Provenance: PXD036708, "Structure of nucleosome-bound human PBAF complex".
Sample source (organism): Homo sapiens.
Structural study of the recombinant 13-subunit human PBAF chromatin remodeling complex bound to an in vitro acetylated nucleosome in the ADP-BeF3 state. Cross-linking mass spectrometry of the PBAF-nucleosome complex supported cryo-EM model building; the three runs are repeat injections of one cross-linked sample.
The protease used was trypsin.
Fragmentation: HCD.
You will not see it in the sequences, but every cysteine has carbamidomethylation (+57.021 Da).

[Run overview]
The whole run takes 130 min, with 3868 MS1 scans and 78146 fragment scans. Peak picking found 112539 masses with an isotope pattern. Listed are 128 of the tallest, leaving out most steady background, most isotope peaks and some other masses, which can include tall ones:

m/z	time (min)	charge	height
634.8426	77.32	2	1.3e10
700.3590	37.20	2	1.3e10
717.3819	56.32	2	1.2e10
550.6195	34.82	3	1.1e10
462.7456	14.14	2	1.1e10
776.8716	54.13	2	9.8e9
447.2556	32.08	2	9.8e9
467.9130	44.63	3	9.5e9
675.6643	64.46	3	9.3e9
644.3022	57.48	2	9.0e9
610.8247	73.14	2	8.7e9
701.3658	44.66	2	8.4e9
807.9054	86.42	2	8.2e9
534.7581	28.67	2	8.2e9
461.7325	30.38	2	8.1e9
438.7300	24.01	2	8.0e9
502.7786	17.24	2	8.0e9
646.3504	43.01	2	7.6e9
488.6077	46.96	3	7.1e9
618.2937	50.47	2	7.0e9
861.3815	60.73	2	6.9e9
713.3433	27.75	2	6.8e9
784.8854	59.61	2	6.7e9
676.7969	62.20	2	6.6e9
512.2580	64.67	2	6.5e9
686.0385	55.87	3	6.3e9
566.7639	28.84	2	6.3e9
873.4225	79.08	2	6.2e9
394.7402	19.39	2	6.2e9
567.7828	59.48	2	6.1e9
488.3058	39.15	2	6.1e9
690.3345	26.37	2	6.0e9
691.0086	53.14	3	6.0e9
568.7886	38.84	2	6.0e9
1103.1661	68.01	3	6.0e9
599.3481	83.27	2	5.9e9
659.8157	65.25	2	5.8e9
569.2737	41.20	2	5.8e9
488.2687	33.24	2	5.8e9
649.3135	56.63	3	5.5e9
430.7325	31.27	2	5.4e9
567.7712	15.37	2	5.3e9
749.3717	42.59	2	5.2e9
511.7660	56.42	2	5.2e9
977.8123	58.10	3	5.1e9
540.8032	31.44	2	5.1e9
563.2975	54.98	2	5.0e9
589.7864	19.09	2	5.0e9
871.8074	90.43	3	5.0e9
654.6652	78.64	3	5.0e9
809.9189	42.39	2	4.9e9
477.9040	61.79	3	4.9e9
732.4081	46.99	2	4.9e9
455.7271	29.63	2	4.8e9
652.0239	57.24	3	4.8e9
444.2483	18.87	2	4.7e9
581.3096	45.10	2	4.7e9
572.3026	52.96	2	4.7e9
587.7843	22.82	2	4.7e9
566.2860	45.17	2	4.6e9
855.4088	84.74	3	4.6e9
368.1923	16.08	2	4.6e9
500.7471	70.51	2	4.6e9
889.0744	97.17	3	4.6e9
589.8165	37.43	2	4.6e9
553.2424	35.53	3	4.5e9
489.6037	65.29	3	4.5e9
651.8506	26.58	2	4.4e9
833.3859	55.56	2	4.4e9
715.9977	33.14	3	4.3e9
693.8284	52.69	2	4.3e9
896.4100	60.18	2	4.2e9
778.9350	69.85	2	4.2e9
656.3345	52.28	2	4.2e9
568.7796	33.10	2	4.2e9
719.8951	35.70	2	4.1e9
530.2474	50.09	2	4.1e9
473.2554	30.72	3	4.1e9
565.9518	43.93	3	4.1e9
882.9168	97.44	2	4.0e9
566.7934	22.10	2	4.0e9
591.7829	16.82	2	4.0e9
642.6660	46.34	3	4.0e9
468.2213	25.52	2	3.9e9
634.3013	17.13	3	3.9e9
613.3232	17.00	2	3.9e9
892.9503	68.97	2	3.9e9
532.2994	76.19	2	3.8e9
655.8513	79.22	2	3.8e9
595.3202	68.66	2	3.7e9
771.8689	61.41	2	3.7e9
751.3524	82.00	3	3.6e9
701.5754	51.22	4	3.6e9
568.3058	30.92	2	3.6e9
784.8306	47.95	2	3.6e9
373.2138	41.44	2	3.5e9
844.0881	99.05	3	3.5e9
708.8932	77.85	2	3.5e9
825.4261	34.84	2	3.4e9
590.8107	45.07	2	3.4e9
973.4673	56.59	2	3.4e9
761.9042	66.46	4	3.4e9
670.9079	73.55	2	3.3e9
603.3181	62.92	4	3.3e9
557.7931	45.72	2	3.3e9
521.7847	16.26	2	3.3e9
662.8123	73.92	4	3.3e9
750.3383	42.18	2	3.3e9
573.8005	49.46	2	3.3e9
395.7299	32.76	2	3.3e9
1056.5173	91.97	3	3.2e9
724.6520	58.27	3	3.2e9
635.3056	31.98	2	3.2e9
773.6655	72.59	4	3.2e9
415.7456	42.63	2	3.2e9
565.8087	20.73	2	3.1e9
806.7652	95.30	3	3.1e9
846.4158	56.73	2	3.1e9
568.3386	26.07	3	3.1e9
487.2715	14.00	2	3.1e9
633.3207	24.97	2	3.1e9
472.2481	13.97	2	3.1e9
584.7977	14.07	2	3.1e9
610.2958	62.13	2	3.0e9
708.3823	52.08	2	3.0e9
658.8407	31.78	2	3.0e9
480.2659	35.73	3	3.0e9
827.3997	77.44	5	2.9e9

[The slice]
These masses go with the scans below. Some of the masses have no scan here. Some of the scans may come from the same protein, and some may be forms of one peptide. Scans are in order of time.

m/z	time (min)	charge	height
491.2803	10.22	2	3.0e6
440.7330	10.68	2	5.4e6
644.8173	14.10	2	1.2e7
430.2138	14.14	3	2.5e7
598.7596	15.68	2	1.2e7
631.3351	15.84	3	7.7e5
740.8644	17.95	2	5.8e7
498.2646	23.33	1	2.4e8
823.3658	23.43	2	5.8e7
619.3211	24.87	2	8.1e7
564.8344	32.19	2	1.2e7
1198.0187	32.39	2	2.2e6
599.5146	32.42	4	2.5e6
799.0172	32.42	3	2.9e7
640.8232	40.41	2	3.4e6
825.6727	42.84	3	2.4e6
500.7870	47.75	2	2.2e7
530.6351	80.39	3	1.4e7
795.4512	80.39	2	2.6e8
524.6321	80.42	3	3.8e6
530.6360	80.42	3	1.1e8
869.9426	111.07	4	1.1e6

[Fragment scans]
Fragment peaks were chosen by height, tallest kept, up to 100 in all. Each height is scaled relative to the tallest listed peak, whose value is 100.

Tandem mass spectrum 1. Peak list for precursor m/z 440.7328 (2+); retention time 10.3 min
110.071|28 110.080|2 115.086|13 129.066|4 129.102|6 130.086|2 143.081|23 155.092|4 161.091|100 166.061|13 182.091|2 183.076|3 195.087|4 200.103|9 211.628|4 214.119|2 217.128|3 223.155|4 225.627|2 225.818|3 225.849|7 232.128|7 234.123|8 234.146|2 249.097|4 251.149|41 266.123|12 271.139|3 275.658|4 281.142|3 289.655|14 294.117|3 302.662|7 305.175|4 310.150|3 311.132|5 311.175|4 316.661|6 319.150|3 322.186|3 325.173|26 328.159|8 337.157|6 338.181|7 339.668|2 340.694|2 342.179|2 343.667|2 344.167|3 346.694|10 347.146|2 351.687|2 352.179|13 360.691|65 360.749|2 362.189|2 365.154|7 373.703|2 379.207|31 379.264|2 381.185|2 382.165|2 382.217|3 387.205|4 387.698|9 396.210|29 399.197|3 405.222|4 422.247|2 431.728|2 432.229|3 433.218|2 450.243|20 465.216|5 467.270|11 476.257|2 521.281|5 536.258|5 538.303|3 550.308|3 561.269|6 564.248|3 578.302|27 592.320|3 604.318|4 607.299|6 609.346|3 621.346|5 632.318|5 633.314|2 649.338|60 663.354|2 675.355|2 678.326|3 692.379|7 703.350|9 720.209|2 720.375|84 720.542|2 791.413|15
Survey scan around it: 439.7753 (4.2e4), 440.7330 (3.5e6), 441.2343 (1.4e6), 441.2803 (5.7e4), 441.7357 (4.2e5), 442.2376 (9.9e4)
Best match: IHQAQAAAA (secure)
Fragment matches: 110.07 imm. H, 143.08 y2-18, 161.09 y2, 200.10 internal QA, 214.12 y3-18, 223.16 a2, 225.63 b4(2+), 232.13 y3, 251.15 b2, 266.12 internal HQ, 271.14 internal AQA, 281.14 b5-17(2+), 289.66 b5(2+), 316.66 b6-17(2+), 325.17 b6(2+), 328.16 internal QAQ, 342.18 internal AQAA, 351.69 b7-18(2+), 352.18 b7-17(2+), 360.69 b7(2+), 379.21 b3, 387.21 b8-18(2+), 387.70 b8-17(2+), 396.21 b8(2+), 399.20 internal QAQA, 422.25 a4, 431.73 precursor-18(2+), 433.22 b4-17, 450.24 b4, 465.22 internal HQAQ, 550.31 a5, 578.30 b5, 621.35 a6, 632.32 b6-17, 649.34 b6, 692.38 a7, 703.35 b7-17, 720.38 b7, 791.41 b8

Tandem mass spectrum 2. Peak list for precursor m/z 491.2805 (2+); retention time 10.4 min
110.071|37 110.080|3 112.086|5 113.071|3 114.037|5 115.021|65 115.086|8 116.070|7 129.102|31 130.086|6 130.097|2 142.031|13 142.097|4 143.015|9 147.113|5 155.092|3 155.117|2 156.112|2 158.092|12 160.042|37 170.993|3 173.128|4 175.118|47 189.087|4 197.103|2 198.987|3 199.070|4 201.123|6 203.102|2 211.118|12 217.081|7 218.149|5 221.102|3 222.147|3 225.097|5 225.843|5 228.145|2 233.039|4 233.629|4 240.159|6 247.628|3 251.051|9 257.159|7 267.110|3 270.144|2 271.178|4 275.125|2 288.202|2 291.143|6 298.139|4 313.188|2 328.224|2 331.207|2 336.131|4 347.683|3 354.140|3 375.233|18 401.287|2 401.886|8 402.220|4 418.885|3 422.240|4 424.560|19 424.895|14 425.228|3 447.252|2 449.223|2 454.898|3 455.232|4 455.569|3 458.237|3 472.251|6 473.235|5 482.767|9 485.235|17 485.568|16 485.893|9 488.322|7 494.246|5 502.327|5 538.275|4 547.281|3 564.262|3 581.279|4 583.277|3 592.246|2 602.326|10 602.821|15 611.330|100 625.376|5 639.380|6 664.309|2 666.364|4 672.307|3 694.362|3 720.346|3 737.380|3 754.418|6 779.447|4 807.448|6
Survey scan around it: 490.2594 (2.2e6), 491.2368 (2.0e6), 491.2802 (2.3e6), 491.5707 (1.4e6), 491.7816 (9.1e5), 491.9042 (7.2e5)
Best match: AREHSLLR (secure)
Fragment matches: 110.07 imm. H, 112.09 imm. R-17, 158.09 y1-17, 175.12 y1, 211.12 b2-17, 228.15 b2, 247.63 b4(2+), 271.18 y2-17, 288.20 y2, 291.14 b5(2+), 313.19 y5(2+), 336.13 internal EHS-18, 347.68 b6(2+), 354.14 internal EHS, 401.29 y3, 447.25 y7-17(2+), 482.77 precursor-17(2+), 488.32 y4, 494.25 b4, 581.28 b5, 625.38 y5, 666.36 a6, 694.36 b6, 754.42 y6, 779.45 a7, 807.45 b7

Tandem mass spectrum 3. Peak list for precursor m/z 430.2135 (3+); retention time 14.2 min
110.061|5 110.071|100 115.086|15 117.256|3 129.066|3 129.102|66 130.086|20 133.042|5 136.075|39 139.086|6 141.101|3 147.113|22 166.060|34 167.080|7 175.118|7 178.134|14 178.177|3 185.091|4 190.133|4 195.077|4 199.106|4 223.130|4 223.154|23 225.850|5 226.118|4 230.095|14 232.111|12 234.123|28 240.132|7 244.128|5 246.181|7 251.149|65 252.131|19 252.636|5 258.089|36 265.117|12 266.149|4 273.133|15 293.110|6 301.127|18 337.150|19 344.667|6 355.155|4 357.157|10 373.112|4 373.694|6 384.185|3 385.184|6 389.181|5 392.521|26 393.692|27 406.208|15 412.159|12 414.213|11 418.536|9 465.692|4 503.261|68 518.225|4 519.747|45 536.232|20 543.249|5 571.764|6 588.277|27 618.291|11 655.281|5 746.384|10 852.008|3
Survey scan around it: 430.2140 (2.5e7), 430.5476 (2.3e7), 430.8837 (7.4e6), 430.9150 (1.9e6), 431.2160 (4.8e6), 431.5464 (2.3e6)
Best match: LHYEKDPCVK (secure)
Fragment matches: 110.07 imm. H, 129.10 y1-18, 130.09 y1-17, 133.04 imm. C(cam), 136.08 imm. Y, 147.11 y1, 223.15 a2, 230.10 internal PC-28, 244.13 internal KD, 246.18 y2, 251.15 b2, 252.13 y4(2+), 258.09 internal PC, 265.12 internal YE-28, 273.13 internal HY-28, 293.11 internal YE, 301.13 internal HY, 357.16 internal PCV, 373.69 y6(2+), 385.18 b6-17(2+), 389.18 y3-17, 392.52 y9(3+), 393.69 b6(2+), 406.21 y3, 414.21 b3, 503.26 y4, 519.75 y8(2+), 536.23 internal YEKD, 543.25 b4, 571.76 b9(2+), 588.28 y9(2+), 618.29 y5, 746.38 y6

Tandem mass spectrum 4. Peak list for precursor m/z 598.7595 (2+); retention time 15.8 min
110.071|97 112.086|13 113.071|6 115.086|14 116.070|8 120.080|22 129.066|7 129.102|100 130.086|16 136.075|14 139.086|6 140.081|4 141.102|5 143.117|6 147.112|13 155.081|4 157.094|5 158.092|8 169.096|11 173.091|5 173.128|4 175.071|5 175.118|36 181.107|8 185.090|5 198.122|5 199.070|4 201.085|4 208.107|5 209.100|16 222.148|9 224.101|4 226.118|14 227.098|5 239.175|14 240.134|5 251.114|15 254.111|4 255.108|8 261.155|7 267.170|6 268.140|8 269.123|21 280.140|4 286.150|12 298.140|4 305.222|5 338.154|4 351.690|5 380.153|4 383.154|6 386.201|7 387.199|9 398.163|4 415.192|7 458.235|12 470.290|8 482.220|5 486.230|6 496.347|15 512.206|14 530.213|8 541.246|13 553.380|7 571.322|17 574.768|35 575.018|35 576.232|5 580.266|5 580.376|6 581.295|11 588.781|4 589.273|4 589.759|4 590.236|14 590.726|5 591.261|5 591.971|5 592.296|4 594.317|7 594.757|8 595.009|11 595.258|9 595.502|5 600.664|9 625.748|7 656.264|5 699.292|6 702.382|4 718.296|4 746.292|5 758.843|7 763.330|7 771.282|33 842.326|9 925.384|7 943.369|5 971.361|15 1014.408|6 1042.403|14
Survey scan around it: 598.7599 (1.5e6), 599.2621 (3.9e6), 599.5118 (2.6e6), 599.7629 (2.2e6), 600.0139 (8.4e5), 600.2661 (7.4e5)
Best match: DRSEEEFER (probable)
Fragment matches: 112.09 imm. R-17, 120.08 imm. F, 158.09 y1-17, 175.12 y1, 255.11 b2-17, 286.15 y2-18, 541.25 y8(2+), 580.27 y4, 589.76 precursor-18(2+), 718.30 a6, 746.29 b6, 925.38 y7

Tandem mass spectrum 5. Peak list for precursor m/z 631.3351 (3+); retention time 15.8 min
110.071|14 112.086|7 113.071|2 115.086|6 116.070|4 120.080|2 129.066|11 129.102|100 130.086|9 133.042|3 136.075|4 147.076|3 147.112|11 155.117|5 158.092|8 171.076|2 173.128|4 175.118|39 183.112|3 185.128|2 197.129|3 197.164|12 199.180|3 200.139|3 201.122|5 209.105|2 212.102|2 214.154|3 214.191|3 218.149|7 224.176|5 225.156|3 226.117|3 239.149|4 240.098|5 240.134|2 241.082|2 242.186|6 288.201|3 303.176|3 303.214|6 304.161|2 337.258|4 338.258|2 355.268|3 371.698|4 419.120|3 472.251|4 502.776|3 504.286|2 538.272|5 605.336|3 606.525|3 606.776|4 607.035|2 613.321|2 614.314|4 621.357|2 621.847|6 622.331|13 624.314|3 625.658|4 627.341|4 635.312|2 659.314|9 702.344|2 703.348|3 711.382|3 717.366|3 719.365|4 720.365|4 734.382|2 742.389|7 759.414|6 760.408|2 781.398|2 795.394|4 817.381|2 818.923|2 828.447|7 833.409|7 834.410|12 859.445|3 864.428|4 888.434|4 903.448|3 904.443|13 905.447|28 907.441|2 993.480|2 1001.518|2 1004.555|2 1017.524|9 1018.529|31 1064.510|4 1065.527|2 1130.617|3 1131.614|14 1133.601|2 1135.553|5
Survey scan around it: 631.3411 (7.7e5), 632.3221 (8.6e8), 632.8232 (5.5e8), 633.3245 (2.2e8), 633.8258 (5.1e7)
Best match: VRTDYVVRPSTGEEKR (secure)
Fragment matches: 112.09 imm. R-17, 120.08 b2-17(2+), 136.08 imm. Y, 158.09 y1-17, 175.12 y1, 239.15 b2-17, 303.21 y2, 472.25 b4, 625.66 precursor-17(3+), 635.31 b5, 702.34 y6-17, 719.37 y6, 734.38 b6, 795.39 b14(2+), 818.92 y14(2+), 859.45 b15(2+), 903.45 y8
Probable second peptide in the scan: KAAEFNSNLNR, 2+, precursor 632.32. Ions: 200.14 b2, 717.37 y6, 864.43 y7, 1064.51 y9, 1135.55 y10

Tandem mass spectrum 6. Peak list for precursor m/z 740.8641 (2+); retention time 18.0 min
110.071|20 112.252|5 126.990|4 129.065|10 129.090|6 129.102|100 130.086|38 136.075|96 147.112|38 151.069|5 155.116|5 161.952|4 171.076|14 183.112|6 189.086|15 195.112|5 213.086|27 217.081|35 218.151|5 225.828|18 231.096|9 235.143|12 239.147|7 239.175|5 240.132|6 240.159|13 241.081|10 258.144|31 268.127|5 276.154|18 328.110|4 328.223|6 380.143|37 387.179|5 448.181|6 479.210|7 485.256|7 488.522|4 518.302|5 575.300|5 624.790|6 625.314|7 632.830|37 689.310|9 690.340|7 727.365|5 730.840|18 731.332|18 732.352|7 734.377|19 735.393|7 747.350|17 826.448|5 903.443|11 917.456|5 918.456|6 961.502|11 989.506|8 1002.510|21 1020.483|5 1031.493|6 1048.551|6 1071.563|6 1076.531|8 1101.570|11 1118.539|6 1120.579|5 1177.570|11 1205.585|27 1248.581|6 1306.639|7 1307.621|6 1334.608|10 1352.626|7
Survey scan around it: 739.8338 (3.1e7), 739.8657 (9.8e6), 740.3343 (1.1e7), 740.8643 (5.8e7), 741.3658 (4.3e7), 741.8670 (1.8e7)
Best match: TDYVVRPSTGEEK (secure)
Fragment matches: 129.10 y1-18, 130.09 y1-17, 136.08 imm. Y, 147.11 y1, 189.09 a2, 217.08 b2, 258.14 y2-18, 276.15 y2, 380.14 b3, 387.18 y3-18, 479.21 b4, 518.30 internal YVVR, 632.83 y11(2+), 690.34 y12(2+), 732.35 precursor-17(2+), 734.38 b6, 747.35 y7, 903.44 y8, 918.46 b8, 1002.51 y9, 1076.53 b10, 1101.57 y10, 1177.57 a11, 1205.59 b11, 1334.61 b12

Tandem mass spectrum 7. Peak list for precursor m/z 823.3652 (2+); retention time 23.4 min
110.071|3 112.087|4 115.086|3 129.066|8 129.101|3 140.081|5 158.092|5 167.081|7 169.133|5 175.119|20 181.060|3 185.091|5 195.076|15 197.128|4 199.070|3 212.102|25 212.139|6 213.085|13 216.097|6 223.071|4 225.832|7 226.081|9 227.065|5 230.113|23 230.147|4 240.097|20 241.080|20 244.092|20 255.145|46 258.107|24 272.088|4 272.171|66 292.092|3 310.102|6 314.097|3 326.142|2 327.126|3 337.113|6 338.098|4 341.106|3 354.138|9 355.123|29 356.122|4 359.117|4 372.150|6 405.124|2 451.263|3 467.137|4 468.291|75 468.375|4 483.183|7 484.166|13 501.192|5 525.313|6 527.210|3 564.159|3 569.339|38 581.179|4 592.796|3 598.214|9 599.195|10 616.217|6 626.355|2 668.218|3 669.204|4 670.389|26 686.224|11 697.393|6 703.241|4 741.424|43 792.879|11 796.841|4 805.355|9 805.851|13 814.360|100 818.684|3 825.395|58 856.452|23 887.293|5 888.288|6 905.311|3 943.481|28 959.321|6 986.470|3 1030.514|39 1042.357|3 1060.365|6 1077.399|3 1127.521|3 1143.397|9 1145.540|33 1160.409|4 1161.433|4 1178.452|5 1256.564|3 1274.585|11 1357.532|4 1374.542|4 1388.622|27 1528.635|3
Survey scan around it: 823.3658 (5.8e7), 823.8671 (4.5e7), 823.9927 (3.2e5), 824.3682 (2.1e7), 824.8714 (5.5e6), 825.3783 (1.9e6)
Best match: QENEDSSDATTPVPR (secure)
Fragment matches: 112.09 imm. R-17, 158.09 y1-17, 169.13 internal PV-28, 175.12 y1, 197.13 internal PV, 216.10 internal EN-28, 226.08 internal EN-18, 230.11 a2, 240.10 b2-18, 241.08 b2-17, 244.09 internal EN, 255.15 y2-17, 258.11 b2, 272.17 y2, 341.11 internal NED-18, 354.14 b3-18, 355.12 b3-17, 359.12 internal NED, 372.15 b3, 405.12 internal DSSD, 451.26 y4-17, 468.29 y4, 483.18 b4-18, 484.17 b4-17, 501.19 b4, 569.34 y5, 598.21 b5-18, 599.20 b5-17, 616.22 b5, 670.39 y6, 686.22 b6-17, 741.42 y7, 814.36 precursor-18(2+), 856.45 y8, 887.29 b8-18, 888.29 b8-17, 905.31 b8, 943.48 y9, 959.32 b9-17, 1030.51 y10, 1060.37 b10-17, 1077.40 b10, 1127.52 y11-18, 1145.54 y11, 1178.45 b11, 1256.56 y12-18, 1274.59 y12, 1357.53 b13-17, 1388.62 y13

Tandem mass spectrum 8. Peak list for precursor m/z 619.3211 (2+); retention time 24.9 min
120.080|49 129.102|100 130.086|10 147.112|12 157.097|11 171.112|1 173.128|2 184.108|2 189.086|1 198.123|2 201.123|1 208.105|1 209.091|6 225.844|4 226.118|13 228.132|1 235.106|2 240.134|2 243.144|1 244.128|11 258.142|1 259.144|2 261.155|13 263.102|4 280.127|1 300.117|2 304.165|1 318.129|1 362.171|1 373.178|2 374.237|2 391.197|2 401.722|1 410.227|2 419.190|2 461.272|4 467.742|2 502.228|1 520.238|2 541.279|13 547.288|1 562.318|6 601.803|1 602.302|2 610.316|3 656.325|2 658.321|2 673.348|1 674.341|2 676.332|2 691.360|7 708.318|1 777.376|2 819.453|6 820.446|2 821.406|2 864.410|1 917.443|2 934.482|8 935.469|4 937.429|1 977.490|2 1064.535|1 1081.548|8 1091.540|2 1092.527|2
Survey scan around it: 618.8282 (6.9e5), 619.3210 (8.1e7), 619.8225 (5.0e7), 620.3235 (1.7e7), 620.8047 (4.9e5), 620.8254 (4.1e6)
Best match: GVFDKETSLNK (secure)
Fragment matches: 120.08 imm. F, 129.10 a2, 130.09 y1-17, 147.11 y1, 157.10 b2, 173.13 internal SL-28, 189.09 internal TS, 201.12 internal SL, 228.13 internal LN, 235.11 internal FD-28, 240.13 internal KE-18, 243.14 y2-18, 244.13 y2-17, 258.14 internal KE, 261.16 y2, 263.10 internal FD, 300.12 internal ETS-18, 304.17 b3, 318.13 internal ETS, 362.17 internal VFD, 374.24 y3, 391.20 a4, 401.72 y7-17(2+), 410.23 y7(2+), 419.19 b4, 461.27 y4, 467.74 y8(2+), 520.24 internal FDKE, 541.28 y9(2+), 547.29 b5, 562.32 y5, 610.32 precursor-18(2+), 658.32 b6-18, 673.35 y6-18, 674.34 y6-17, 676.33 b6, 691.36 y6, 777.38 b7, 819.45 y7, 864.41 b8, 934.48 y8, 977.49 b9, 1064.54 y9-17, 1081.55 y9, 1091.54 b10

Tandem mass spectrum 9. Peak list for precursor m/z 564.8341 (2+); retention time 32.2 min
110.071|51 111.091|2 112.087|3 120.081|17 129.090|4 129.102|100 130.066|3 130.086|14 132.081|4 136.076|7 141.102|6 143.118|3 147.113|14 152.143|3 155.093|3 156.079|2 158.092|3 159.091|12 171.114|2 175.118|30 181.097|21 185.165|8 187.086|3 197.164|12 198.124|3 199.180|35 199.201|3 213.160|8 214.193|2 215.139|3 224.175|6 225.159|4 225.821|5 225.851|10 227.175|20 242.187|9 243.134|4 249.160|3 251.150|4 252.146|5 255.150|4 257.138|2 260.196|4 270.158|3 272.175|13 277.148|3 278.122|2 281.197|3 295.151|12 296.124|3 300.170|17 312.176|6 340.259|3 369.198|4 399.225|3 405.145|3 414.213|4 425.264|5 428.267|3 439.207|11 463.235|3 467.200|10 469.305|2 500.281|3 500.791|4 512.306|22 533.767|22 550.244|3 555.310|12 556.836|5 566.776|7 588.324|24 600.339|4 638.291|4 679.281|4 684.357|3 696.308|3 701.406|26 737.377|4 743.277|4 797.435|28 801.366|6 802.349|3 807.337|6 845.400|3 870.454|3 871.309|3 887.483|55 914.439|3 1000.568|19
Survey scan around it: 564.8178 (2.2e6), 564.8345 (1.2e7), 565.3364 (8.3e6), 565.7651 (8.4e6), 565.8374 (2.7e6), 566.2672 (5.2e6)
Best match: KLWIYLHR (secure)
Fragment matches: 110.07 imm. H, 112.09 imm. R-17, 136.08 imm. Y, 158.09 y1-17, 159.09 imm. W, 175.12 y1, 214.19 a2, 224.18 b2-18, 225.16 b2-17, 242.19 b2, 295.15 y2-17, 312.18 y2, 414.21 internal YLH, 425.26 y3, 428.27 b3, 463.24 internal WIY, 500.79 y7(2+), 588.32 y4, 701.41 y5, 870.45 y6-17, 887.48 y6, 1000.57 y7

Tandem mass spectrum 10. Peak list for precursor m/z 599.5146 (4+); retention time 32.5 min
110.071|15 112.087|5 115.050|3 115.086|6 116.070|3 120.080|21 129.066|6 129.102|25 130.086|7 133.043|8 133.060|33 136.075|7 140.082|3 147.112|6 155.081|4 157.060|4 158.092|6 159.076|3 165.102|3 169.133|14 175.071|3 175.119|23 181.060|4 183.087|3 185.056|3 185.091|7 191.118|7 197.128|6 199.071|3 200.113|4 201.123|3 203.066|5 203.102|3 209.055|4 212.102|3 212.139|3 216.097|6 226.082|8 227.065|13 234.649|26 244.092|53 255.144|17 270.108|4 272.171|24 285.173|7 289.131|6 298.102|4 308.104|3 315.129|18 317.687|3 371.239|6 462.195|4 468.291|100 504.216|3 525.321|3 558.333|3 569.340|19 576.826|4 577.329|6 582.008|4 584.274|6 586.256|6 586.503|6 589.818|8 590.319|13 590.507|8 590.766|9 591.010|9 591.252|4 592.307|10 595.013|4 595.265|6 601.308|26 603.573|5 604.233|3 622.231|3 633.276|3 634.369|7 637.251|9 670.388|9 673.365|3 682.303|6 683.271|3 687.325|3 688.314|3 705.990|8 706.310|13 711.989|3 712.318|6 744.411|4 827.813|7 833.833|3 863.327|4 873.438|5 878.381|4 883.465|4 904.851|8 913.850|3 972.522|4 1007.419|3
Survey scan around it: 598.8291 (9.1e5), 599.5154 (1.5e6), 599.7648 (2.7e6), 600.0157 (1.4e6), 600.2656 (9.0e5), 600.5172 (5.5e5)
Against scan 7, the neutral mass is about 749.31 Da heavier. Recurring here: scan 7's y1, y2, y4, y5 and y6. Moved by the same mass: scan 7's b2 to 1007.42 (b8 here).
Best match: DQAFCKQENEDSSDATTPVPR (secure)
Fragment matches: 112.09 imm. R-17, 120.08 imm. F, 133.04 imm. C(cam), 157.06 internal SS-18, 158.09 y1-17, 169.13 internal PV-28, 175.07 internal SS, 175.12 y1, 185.06 internal DS-18, 185.09 internal TT-18, 197.13 internal PV, 203.07 internal DS, 203.10 internal TT, 216.10 a2, 226.08 b2-18, 227.07 b2-17, 234.65 y4(2+), 244.09 b2, 255.14 y2-17, 272.17 y2, 285.17 y5(2+), 289.13 internal CK, 298.10 b3-17, 308.10 internal FC, 315.13 b3, 371.24 y3, 462.20 b4, 468.29 y4, 504.22 b8(2+), 569.34 y5, 595.01 precursor-18(4+), 595.27 precursor-17(4+), 622.23 b5, 670.39 y6, 683.27 b11(2+), 827.81 b14(2+), 863.33 b15(2+), 878.38 b7, 904.85 b16-18(2+), 913.85 b16(2+), 1007.42 b8

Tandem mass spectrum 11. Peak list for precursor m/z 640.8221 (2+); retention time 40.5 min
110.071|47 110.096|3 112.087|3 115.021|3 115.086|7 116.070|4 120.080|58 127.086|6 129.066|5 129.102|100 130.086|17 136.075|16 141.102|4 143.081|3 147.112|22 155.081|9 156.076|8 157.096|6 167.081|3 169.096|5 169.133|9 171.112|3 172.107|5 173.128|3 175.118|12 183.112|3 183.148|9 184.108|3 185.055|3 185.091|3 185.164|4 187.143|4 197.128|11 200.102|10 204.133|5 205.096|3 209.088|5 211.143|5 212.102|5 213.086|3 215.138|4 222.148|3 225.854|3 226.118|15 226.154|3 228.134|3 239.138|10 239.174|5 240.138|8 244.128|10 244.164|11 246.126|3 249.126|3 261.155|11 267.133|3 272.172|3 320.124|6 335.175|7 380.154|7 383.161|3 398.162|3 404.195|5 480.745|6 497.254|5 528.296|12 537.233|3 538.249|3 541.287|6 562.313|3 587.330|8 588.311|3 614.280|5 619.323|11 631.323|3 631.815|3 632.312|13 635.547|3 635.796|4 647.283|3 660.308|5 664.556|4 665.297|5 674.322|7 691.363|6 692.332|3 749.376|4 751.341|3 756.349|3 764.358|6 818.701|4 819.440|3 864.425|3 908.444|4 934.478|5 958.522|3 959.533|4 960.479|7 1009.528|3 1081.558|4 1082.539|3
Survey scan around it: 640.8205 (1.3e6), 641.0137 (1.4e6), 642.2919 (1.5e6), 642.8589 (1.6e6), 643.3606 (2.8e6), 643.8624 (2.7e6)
Compared with scan 8, the neutral mass is about 43.00 Da heavier. Shared peaks include that scan's y1, y2, y5, y6, y8, y9 and y9(2+). Moved by the same mass: scan 8's b2 to 200.10.
Best match: [Carbamyl]-GVFDKETSLNK (probable)
Fragment matches: 120.08 imm. F, 129.10 y1-18, 130.09 y1-17, 147.11 y1, 172.11 a2, 200.10 b2, 244.13 y2-17, 261.16 y2, 541.29 y9(2+), 562.31 y5, 631.82 precursor-18(2+), 632.31 precursor-17(2+), 674.32 y6-17, 691.36 y6, 934.48 y8, 1081.56 y9

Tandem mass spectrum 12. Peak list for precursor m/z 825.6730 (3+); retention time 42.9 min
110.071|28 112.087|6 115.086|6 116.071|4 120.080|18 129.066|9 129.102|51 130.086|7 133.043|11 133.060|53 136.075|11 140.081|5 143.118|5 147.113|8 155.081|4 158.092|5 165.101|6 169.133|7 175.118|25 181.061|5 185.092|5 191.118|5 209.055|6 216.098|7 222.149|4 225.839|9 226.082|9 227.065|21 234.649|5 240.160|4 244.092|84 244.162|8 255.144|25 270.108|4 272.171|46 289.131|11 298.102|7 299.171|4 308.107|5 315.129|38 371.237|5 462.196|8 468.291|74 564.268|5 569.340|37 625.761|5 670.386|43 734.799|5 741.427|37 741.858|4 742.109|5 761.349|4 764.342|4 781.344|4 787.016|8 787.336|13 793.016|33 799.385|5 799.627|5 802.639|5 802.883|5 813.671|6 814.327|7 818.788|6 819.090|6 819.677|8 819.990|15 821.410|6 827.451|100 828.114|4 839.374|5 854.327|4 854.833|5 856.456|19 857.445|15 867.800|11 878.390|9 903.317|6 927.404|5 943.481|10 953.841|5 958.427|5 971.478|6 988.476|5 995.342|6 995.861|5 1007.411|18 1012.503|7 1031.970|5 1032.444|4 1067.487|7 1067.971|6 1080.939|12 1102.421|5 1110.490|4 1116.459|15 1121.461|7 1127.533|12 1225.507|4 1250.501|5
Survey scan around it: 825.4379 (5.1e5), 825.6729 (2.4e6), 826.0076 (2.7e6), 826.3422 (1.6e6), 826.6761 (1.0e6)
Against scan 10, this peptide measures about 79.97 Da heavier. The peaks in common include scan 10's b8, y1, y2, y3, y4, y4(2+), y5 and y6. Moved by the same mass, divided by the ion's charge: that scan's b14(2+) to 867.80, b15(2+) to 903.32, b16(2+) to 953.84.
Best match: DQAFCKQENEDS[Phospho]SDATTPVPR (probable) / DQAFCKQENEDSS[Phospho]DATTPVPR (outside chance)
Fragment matches, assuming the first: 112.09 imm. R-17, 120.08 imm. F, 133.04 imm. C(cam), 158.09 y1-17, 175.12 y1, 216.10 a2, 226.08 b2-18, 227.07 b2-17, 234.65 y4(2+), 244.09 b2, 255.14 y2-17, 272.17 y2, 289.13 internal CK, 298.10 b3-17, 308.11 internal FC, 315.13 b3, 371.24 y3, 462.20 b4, 468.29 y4, 564.27 y11-98(2+), 569.34 y5, 625.76 b10(2+), 670.39 y6, 734.80 y13(2+), 741.43 y7, 787.34 y20(3+), 793.02 precursor-98(3+), 819.68 precursor-18(3+), 819.99 precursor-17(3+), 854.33 b15-98(2+), 854.83 y15-17(2+), 856.46 y8, 867.80 b14(2+), 878.39 b7, 903.32 b15(2+), 927.40 y16(2+), 943.48 y9, 953.84 b16(2+), 958.43 y17-98(2+), 995.86 b17-17(2+), 1007.41 b8, 1012.50 y10-98, 1031.97 y18-98(2+), 1067.49 y19-98(2+), 1080.94 y18(2+), 1102.42 b19(2+), 1110.49 y10, 1116.46 y19(2+), 1121.46 b9, 1127.53 y11-98, 1225.51 y11, 1250.50 b10

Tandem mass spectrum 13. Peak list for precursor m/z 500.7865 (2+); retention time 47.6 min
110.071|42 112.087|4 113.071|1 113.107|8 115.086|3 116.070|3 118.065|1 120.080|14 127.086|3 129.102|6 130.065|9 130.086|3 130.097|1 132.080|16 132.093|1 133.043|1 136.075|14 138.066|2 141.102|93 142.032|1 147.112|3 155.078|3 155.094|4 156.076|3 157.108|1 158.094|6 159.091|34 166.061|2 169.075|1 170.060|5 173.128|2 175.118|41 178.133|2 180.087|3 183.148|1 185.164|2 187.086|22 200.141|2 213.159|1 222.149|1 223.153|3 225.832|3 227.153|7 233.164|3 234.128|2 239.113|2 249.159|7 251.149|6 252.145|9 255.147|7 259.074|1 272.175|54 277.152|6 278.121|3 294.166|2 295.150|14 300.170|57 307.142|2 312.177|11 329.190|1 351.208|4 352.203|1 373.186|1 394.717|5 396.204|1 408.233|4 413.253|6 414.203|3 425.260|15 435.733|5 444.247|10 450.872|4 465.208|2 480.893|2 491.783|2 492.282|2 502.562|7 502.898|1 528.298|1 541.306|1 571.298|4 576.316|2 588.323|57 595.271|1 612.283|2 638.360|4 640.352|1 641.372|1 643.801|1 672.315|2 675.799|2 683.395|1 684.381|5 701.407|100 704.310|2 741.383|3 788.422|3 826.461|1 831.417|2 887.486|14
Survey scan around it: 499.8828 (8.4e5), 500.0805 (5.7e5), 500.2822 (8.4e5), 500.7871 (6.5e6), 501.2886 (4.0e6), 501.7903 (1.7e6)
Relative to scan 9, the neutral mass is about 128.10 Da lighter. Shared peaks include scan 9's y1, y2, y3, y4, y5 and y6. Moved by the same mass: scan 9's b3 to 300.17 (b2 here).
Best match: LWIYLHR (secure)
Fragment matches: 110.07 imm. H, 112.09 imm. R-17, 136.08 imm. Y, 157.11 y1-18, 158.09 y1-17, 159.09 imm. W, 175.12 y1, 223.15 internal LH-28, 249.16 internal IY-28, 251.15 internal LH, 272.18 a2, 277.15 internal IY, 294.17 y2-18, 295.15 y2-17, 300.17 b2, 312.18 y2, 351.21 y5(2+), 408.23 y3-17, 413.25 b3, 425.26 y3, 435.73 y6-17(2+), 444.25 y6(2+), 491.78 precursor-18(2+), 492.28 precursor-18(2+) iso1, 571.30 y4-17, 576.32 b4, 588.32 y4, 684.38 y5-17, 701.41 y5, 826.46 b6, 887.49 y6

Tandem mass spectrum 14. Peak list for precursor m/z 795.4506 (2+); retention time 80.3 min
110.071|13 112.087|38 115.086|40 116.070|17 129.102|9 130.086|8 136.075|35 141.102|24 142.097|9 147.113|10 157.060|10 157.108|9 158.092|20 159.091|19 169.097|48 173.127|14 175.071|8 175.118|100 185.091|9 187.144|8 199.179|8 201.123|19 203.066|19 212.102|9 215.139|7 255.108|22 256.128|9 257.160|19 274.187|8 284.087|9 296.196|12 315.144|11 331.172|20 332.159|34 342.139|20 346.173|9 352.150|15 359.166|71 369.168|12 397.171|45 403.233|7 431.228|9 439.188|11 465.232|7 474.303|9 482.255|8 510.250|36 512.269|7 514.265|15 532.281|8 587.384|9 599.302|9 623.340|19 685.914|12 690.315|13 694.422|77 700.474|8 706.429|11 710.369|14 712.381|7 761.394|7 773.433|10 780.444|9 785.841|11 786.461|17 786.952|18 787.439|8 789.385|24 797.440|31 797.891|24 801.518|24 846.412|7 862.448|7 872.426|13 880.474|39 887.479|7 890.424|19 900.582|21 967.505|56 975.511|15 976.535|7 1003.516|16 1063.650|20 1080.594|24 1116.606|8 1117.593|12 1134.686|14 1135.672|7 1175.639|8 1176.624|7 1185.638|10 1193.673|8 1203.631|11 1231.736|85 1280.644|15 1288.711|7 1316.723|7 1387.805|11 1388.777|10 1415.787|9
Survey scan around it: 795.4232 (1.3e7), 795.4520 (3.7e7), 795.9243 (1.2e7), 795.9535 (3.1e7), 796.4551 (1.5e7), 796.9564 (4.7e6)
Best match: SDRPAYVTILSLVR (secure)
Fragment matches: 112.09 imm. R-17, 136.08 imm. Y, 141.10 internal PA-28, 157.11 y1-18, 158.09 y1-17, 169.10 internal PA, 173.13 internal VT-28, 175.07 a2, 175.12 y1, 187.14 internal TI-28, 201.12 internal VT, 203.07 b2, 215.14 internal TI, 257.16 y2-17, 274.19 y2, 331.17 a3, 332.16 internal PAY, 342.14 b3-17, 359.17 b3, 431.23 internal PAYV, 439.19 b4-17, 474.30 y4, 587.38 y5, 685.91 y12-17(2+), 690.32 b6, 694.42 y12(2+), 700.47 y6, 761.39 a7, 789.39 b7, 801.52 y7, 872.43 b8-18, 890.42 b8, 900.58 y8, 1003.52 b9, 1063.65 y9, 1116.61 b10, 1134.69 y10, 1175.64 a11, 1203.63 b11, 1231.74 y11, 1316.72 b12, 1415.79 b13

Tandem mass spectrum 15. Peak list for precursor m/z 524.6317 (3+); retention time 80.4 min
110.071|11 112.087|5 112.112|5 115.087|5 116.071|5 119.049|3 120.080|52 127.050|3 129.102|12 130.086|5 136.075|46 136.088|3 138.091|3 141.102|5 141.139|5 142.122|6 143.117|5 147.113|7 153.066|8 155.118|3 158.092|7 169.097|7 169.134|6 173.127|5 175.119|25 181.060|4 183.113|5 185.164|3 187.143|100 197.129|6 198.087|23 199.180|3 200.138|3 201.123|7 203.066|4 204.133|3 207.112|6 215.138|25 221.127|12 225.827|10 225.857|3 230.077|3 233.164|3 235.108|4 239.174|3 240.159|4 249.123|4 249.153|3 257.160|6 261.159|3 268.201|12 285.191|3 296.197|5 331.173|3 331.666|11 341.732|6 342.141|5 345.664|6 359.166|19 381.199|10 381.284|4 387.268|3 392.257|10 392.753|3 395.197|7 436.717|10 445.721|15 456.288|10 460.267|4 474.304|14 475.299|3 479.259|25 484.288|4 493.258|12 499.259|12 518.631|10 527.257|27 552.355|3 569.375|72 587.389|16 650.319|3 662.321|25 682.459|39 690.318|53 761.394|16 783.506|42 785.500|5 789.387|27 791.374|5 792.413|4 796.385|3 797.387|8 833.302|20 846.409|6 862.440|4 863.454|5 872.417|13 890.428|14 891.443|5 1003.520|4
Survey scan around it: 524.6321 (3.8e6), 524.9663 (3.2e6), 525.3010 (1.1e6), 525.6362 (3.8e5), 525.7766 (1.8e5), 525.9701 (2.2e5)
Compared with scan 14, this peptide measures about 18.01 Da lighter. Shared peaks include scan 14's b2, b3, b6, b7, b8, b9 and y1. Shifted by that mass: scan 14's y4 to 456.29, y5 to 569.38, y6 to 682.46, y7 to 783.51.
Best match: SDRPAYVTILS[Dehydrated]LVR (favoured)
Fragment matches: 112.09 imm. R-17, 136.08 imm. Y, 141.10 internal PA-28, 155.12 internal LS[Dehydrated]-28, 158.09 y1-17, 169.10 internal PA, 173.13 internal VT-28, 175.12 y1, 183.11 internal LS[Dehydrated], 187.14 internal TI-28, 197.13 internal TI-18, 201.12 internal VT, 203.07 b2, 207.11 internal AY-28, 215.14 internal TI, 235.11 internal AY, 257.16 y2-17, 285.19 y5(2+), 296.20 internal ILS[Dehydrated], 331.17 a3, 341.73 y6(2+), 342.14 b3-17, 345.66 b6(2+), 359.17 b3, 387.27 y3, 392.26 y7(2+), 395.20 b7(2+), 436.72 b8-18(2+), 445.72 b8(2+), 456.29 y4, 493.26 b9-18(2+), 499.26 a5, 518.63 precursor-18(3+), 527.26 b5, 569.38 y5, 662.32 a6, 682.46 y6, 690.32 b6, 761.39 a7, 783.51 y7, 789.39 b7, 862.44 a8, 872.42 b8-18, 890.43 b8, 1003.52 b9

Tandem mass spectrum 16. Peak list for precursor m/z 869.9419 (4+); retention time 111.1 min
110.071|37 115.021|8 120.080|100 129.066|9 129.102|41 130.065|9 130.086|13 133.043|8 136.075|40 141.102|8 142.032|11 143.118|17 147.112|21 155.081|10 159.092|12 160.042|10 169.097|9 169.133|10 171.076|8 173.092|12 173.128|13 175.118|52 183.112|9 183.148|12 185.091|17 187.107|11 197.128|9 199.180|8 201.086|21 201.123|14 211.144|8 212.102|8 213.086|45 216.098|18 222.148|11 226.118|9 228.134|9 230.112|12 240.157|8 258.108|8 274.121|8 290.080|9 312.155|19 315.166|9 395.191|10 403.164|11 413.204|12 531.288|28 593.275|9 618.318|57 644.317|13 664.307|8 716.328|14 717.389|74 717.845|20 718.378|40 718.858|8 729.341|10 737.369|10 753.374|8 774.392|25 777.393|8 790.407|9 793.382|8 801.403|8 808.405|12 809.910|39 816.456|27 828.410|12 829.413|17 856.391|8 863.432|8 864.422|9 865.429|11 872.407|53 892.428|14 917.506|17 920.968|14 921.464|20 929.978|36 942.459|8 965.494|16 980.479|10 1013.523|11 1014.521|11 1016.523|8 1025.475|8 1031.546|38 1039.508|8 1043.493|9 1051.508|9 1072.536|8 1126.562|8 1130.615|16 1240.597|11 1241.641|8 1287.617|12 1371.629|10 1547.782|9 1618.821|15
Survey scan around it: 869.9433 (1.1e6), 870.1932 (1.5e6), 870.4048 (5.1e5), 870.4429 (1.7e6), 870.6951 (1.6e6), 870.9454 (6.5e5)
Best match: AEICELLKDSQFLAPDVTSTQVNTVVSGALDR (secure)
Fragment matches: 120.08 imm. F, 129.07 internal GA, 133.04 imm. C(cam), 141.10 internal AP-28, 169.10 internal AP, 173.09 a2, 173.13 internal VT-28, 175.12 y1, 183.11 internal VT-18, 185.09 internal PD-28, 187.11 internal VS, 201.09 b2, 201.12 internal VT, 212.10 internal TQ-18, 213.09 internal PD, 216.10 internal SQ, 228.13 internal QV, 230.11 internal TQ, 274.12 internal IC, 290.08 internal CE, 312.16 internal PDV, 315.17 internal VNT, 403.16 internal EIC, 413.20 internal PDVT, 531.29 y5, 618.32 y6, 644.32 b11(2+), 716.33 b6, 717.39 y7, 717.85 b12(2+), 774.39 b13(2+), 801.40 b14-17(2+), 809.91 b14(2+), 816.46 y8, 829.41 b7, 917.51 y9, 920.97 y18-18(2+), 921.46 y18-17(2+), 929.98 y18(2+), 965.49 b17(2+), 1014.52 y10-17, 1031.55 y10, 1072.54 b9, 1130.62 y11, 1241.64 y12-17, 1287.62 b11, 1547.78 b13, 1618.82 b14

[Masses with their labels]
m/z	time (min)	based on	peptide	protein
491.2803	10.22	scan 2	AREHSLLR	NFRKB
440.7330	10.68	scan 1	IHQAQAAAA	NFRKB
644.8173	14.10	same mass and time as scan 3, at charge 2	LHYEKDPCVK	NFRKB
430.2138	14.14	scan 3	LHYEKDPCVK	NFRKB
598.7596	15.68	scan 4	DRSEEEFER	NFRKB
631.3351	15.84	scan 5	VRTDYVVRPSTGEEKR	NFRKB
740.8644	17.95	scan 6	TDYVVRPSTGEEK	NFRKB
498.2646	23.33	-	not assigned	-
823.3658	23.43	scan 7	QENEDSSDATTPVPR	NFRKB
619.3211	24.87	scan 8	GVFDKETSLNK	NFRKB
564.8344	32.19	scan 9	KLWIYLHR	NFRKB
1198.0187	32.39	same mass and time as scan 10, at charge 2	DQAFCKQENEDSSDATTPVPR	NFRKB
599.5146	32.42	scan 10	DQAFCKQENEDSSDATTPVPR	NFRKB
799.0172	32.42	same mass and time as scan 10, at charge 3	DQAFCKQENEDSSDATTPVPR	NFRKB
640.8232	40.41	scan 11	[Carbamyl]-GVFDKETSLNK	NFRKB
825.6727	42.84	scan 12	DQAFCKQENEDS[Phospho]SDATTPVPR (site uncertain)	NFRKB
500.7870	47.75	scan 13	LWIYLHR	NFRKB
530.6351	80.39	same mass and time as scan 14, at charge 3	SDRPAYVTILSLVR	NFRKB
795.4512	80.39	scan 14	SDRPAYVTILSLVR	NFRKB
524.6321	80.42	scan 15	SDRPAYVTILS[Dehydrated]LVR (uncertain)	NFRKB, if the peptide is right
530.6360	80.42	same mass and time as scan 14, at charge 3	SDRPAYVTILSLVR	NFRKB
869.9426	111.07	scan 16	AEICELLKDSQFLAPDVTSTQVNTVVSGALDR	NFRKB

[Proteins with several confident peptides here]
- Scans 1, 2, 3, 4, 5, 6, 7, 8, 9, 10, 11, 12, 13, 14 and 16: 13 peptides of Nuclear factor related to kappa-B-binding protein (NFRKB, Q6P4R8). These scans cover residues 483-519, 552-584, 598-639 and 645-670 of its 1299 residues. Scan 15 may belong here too.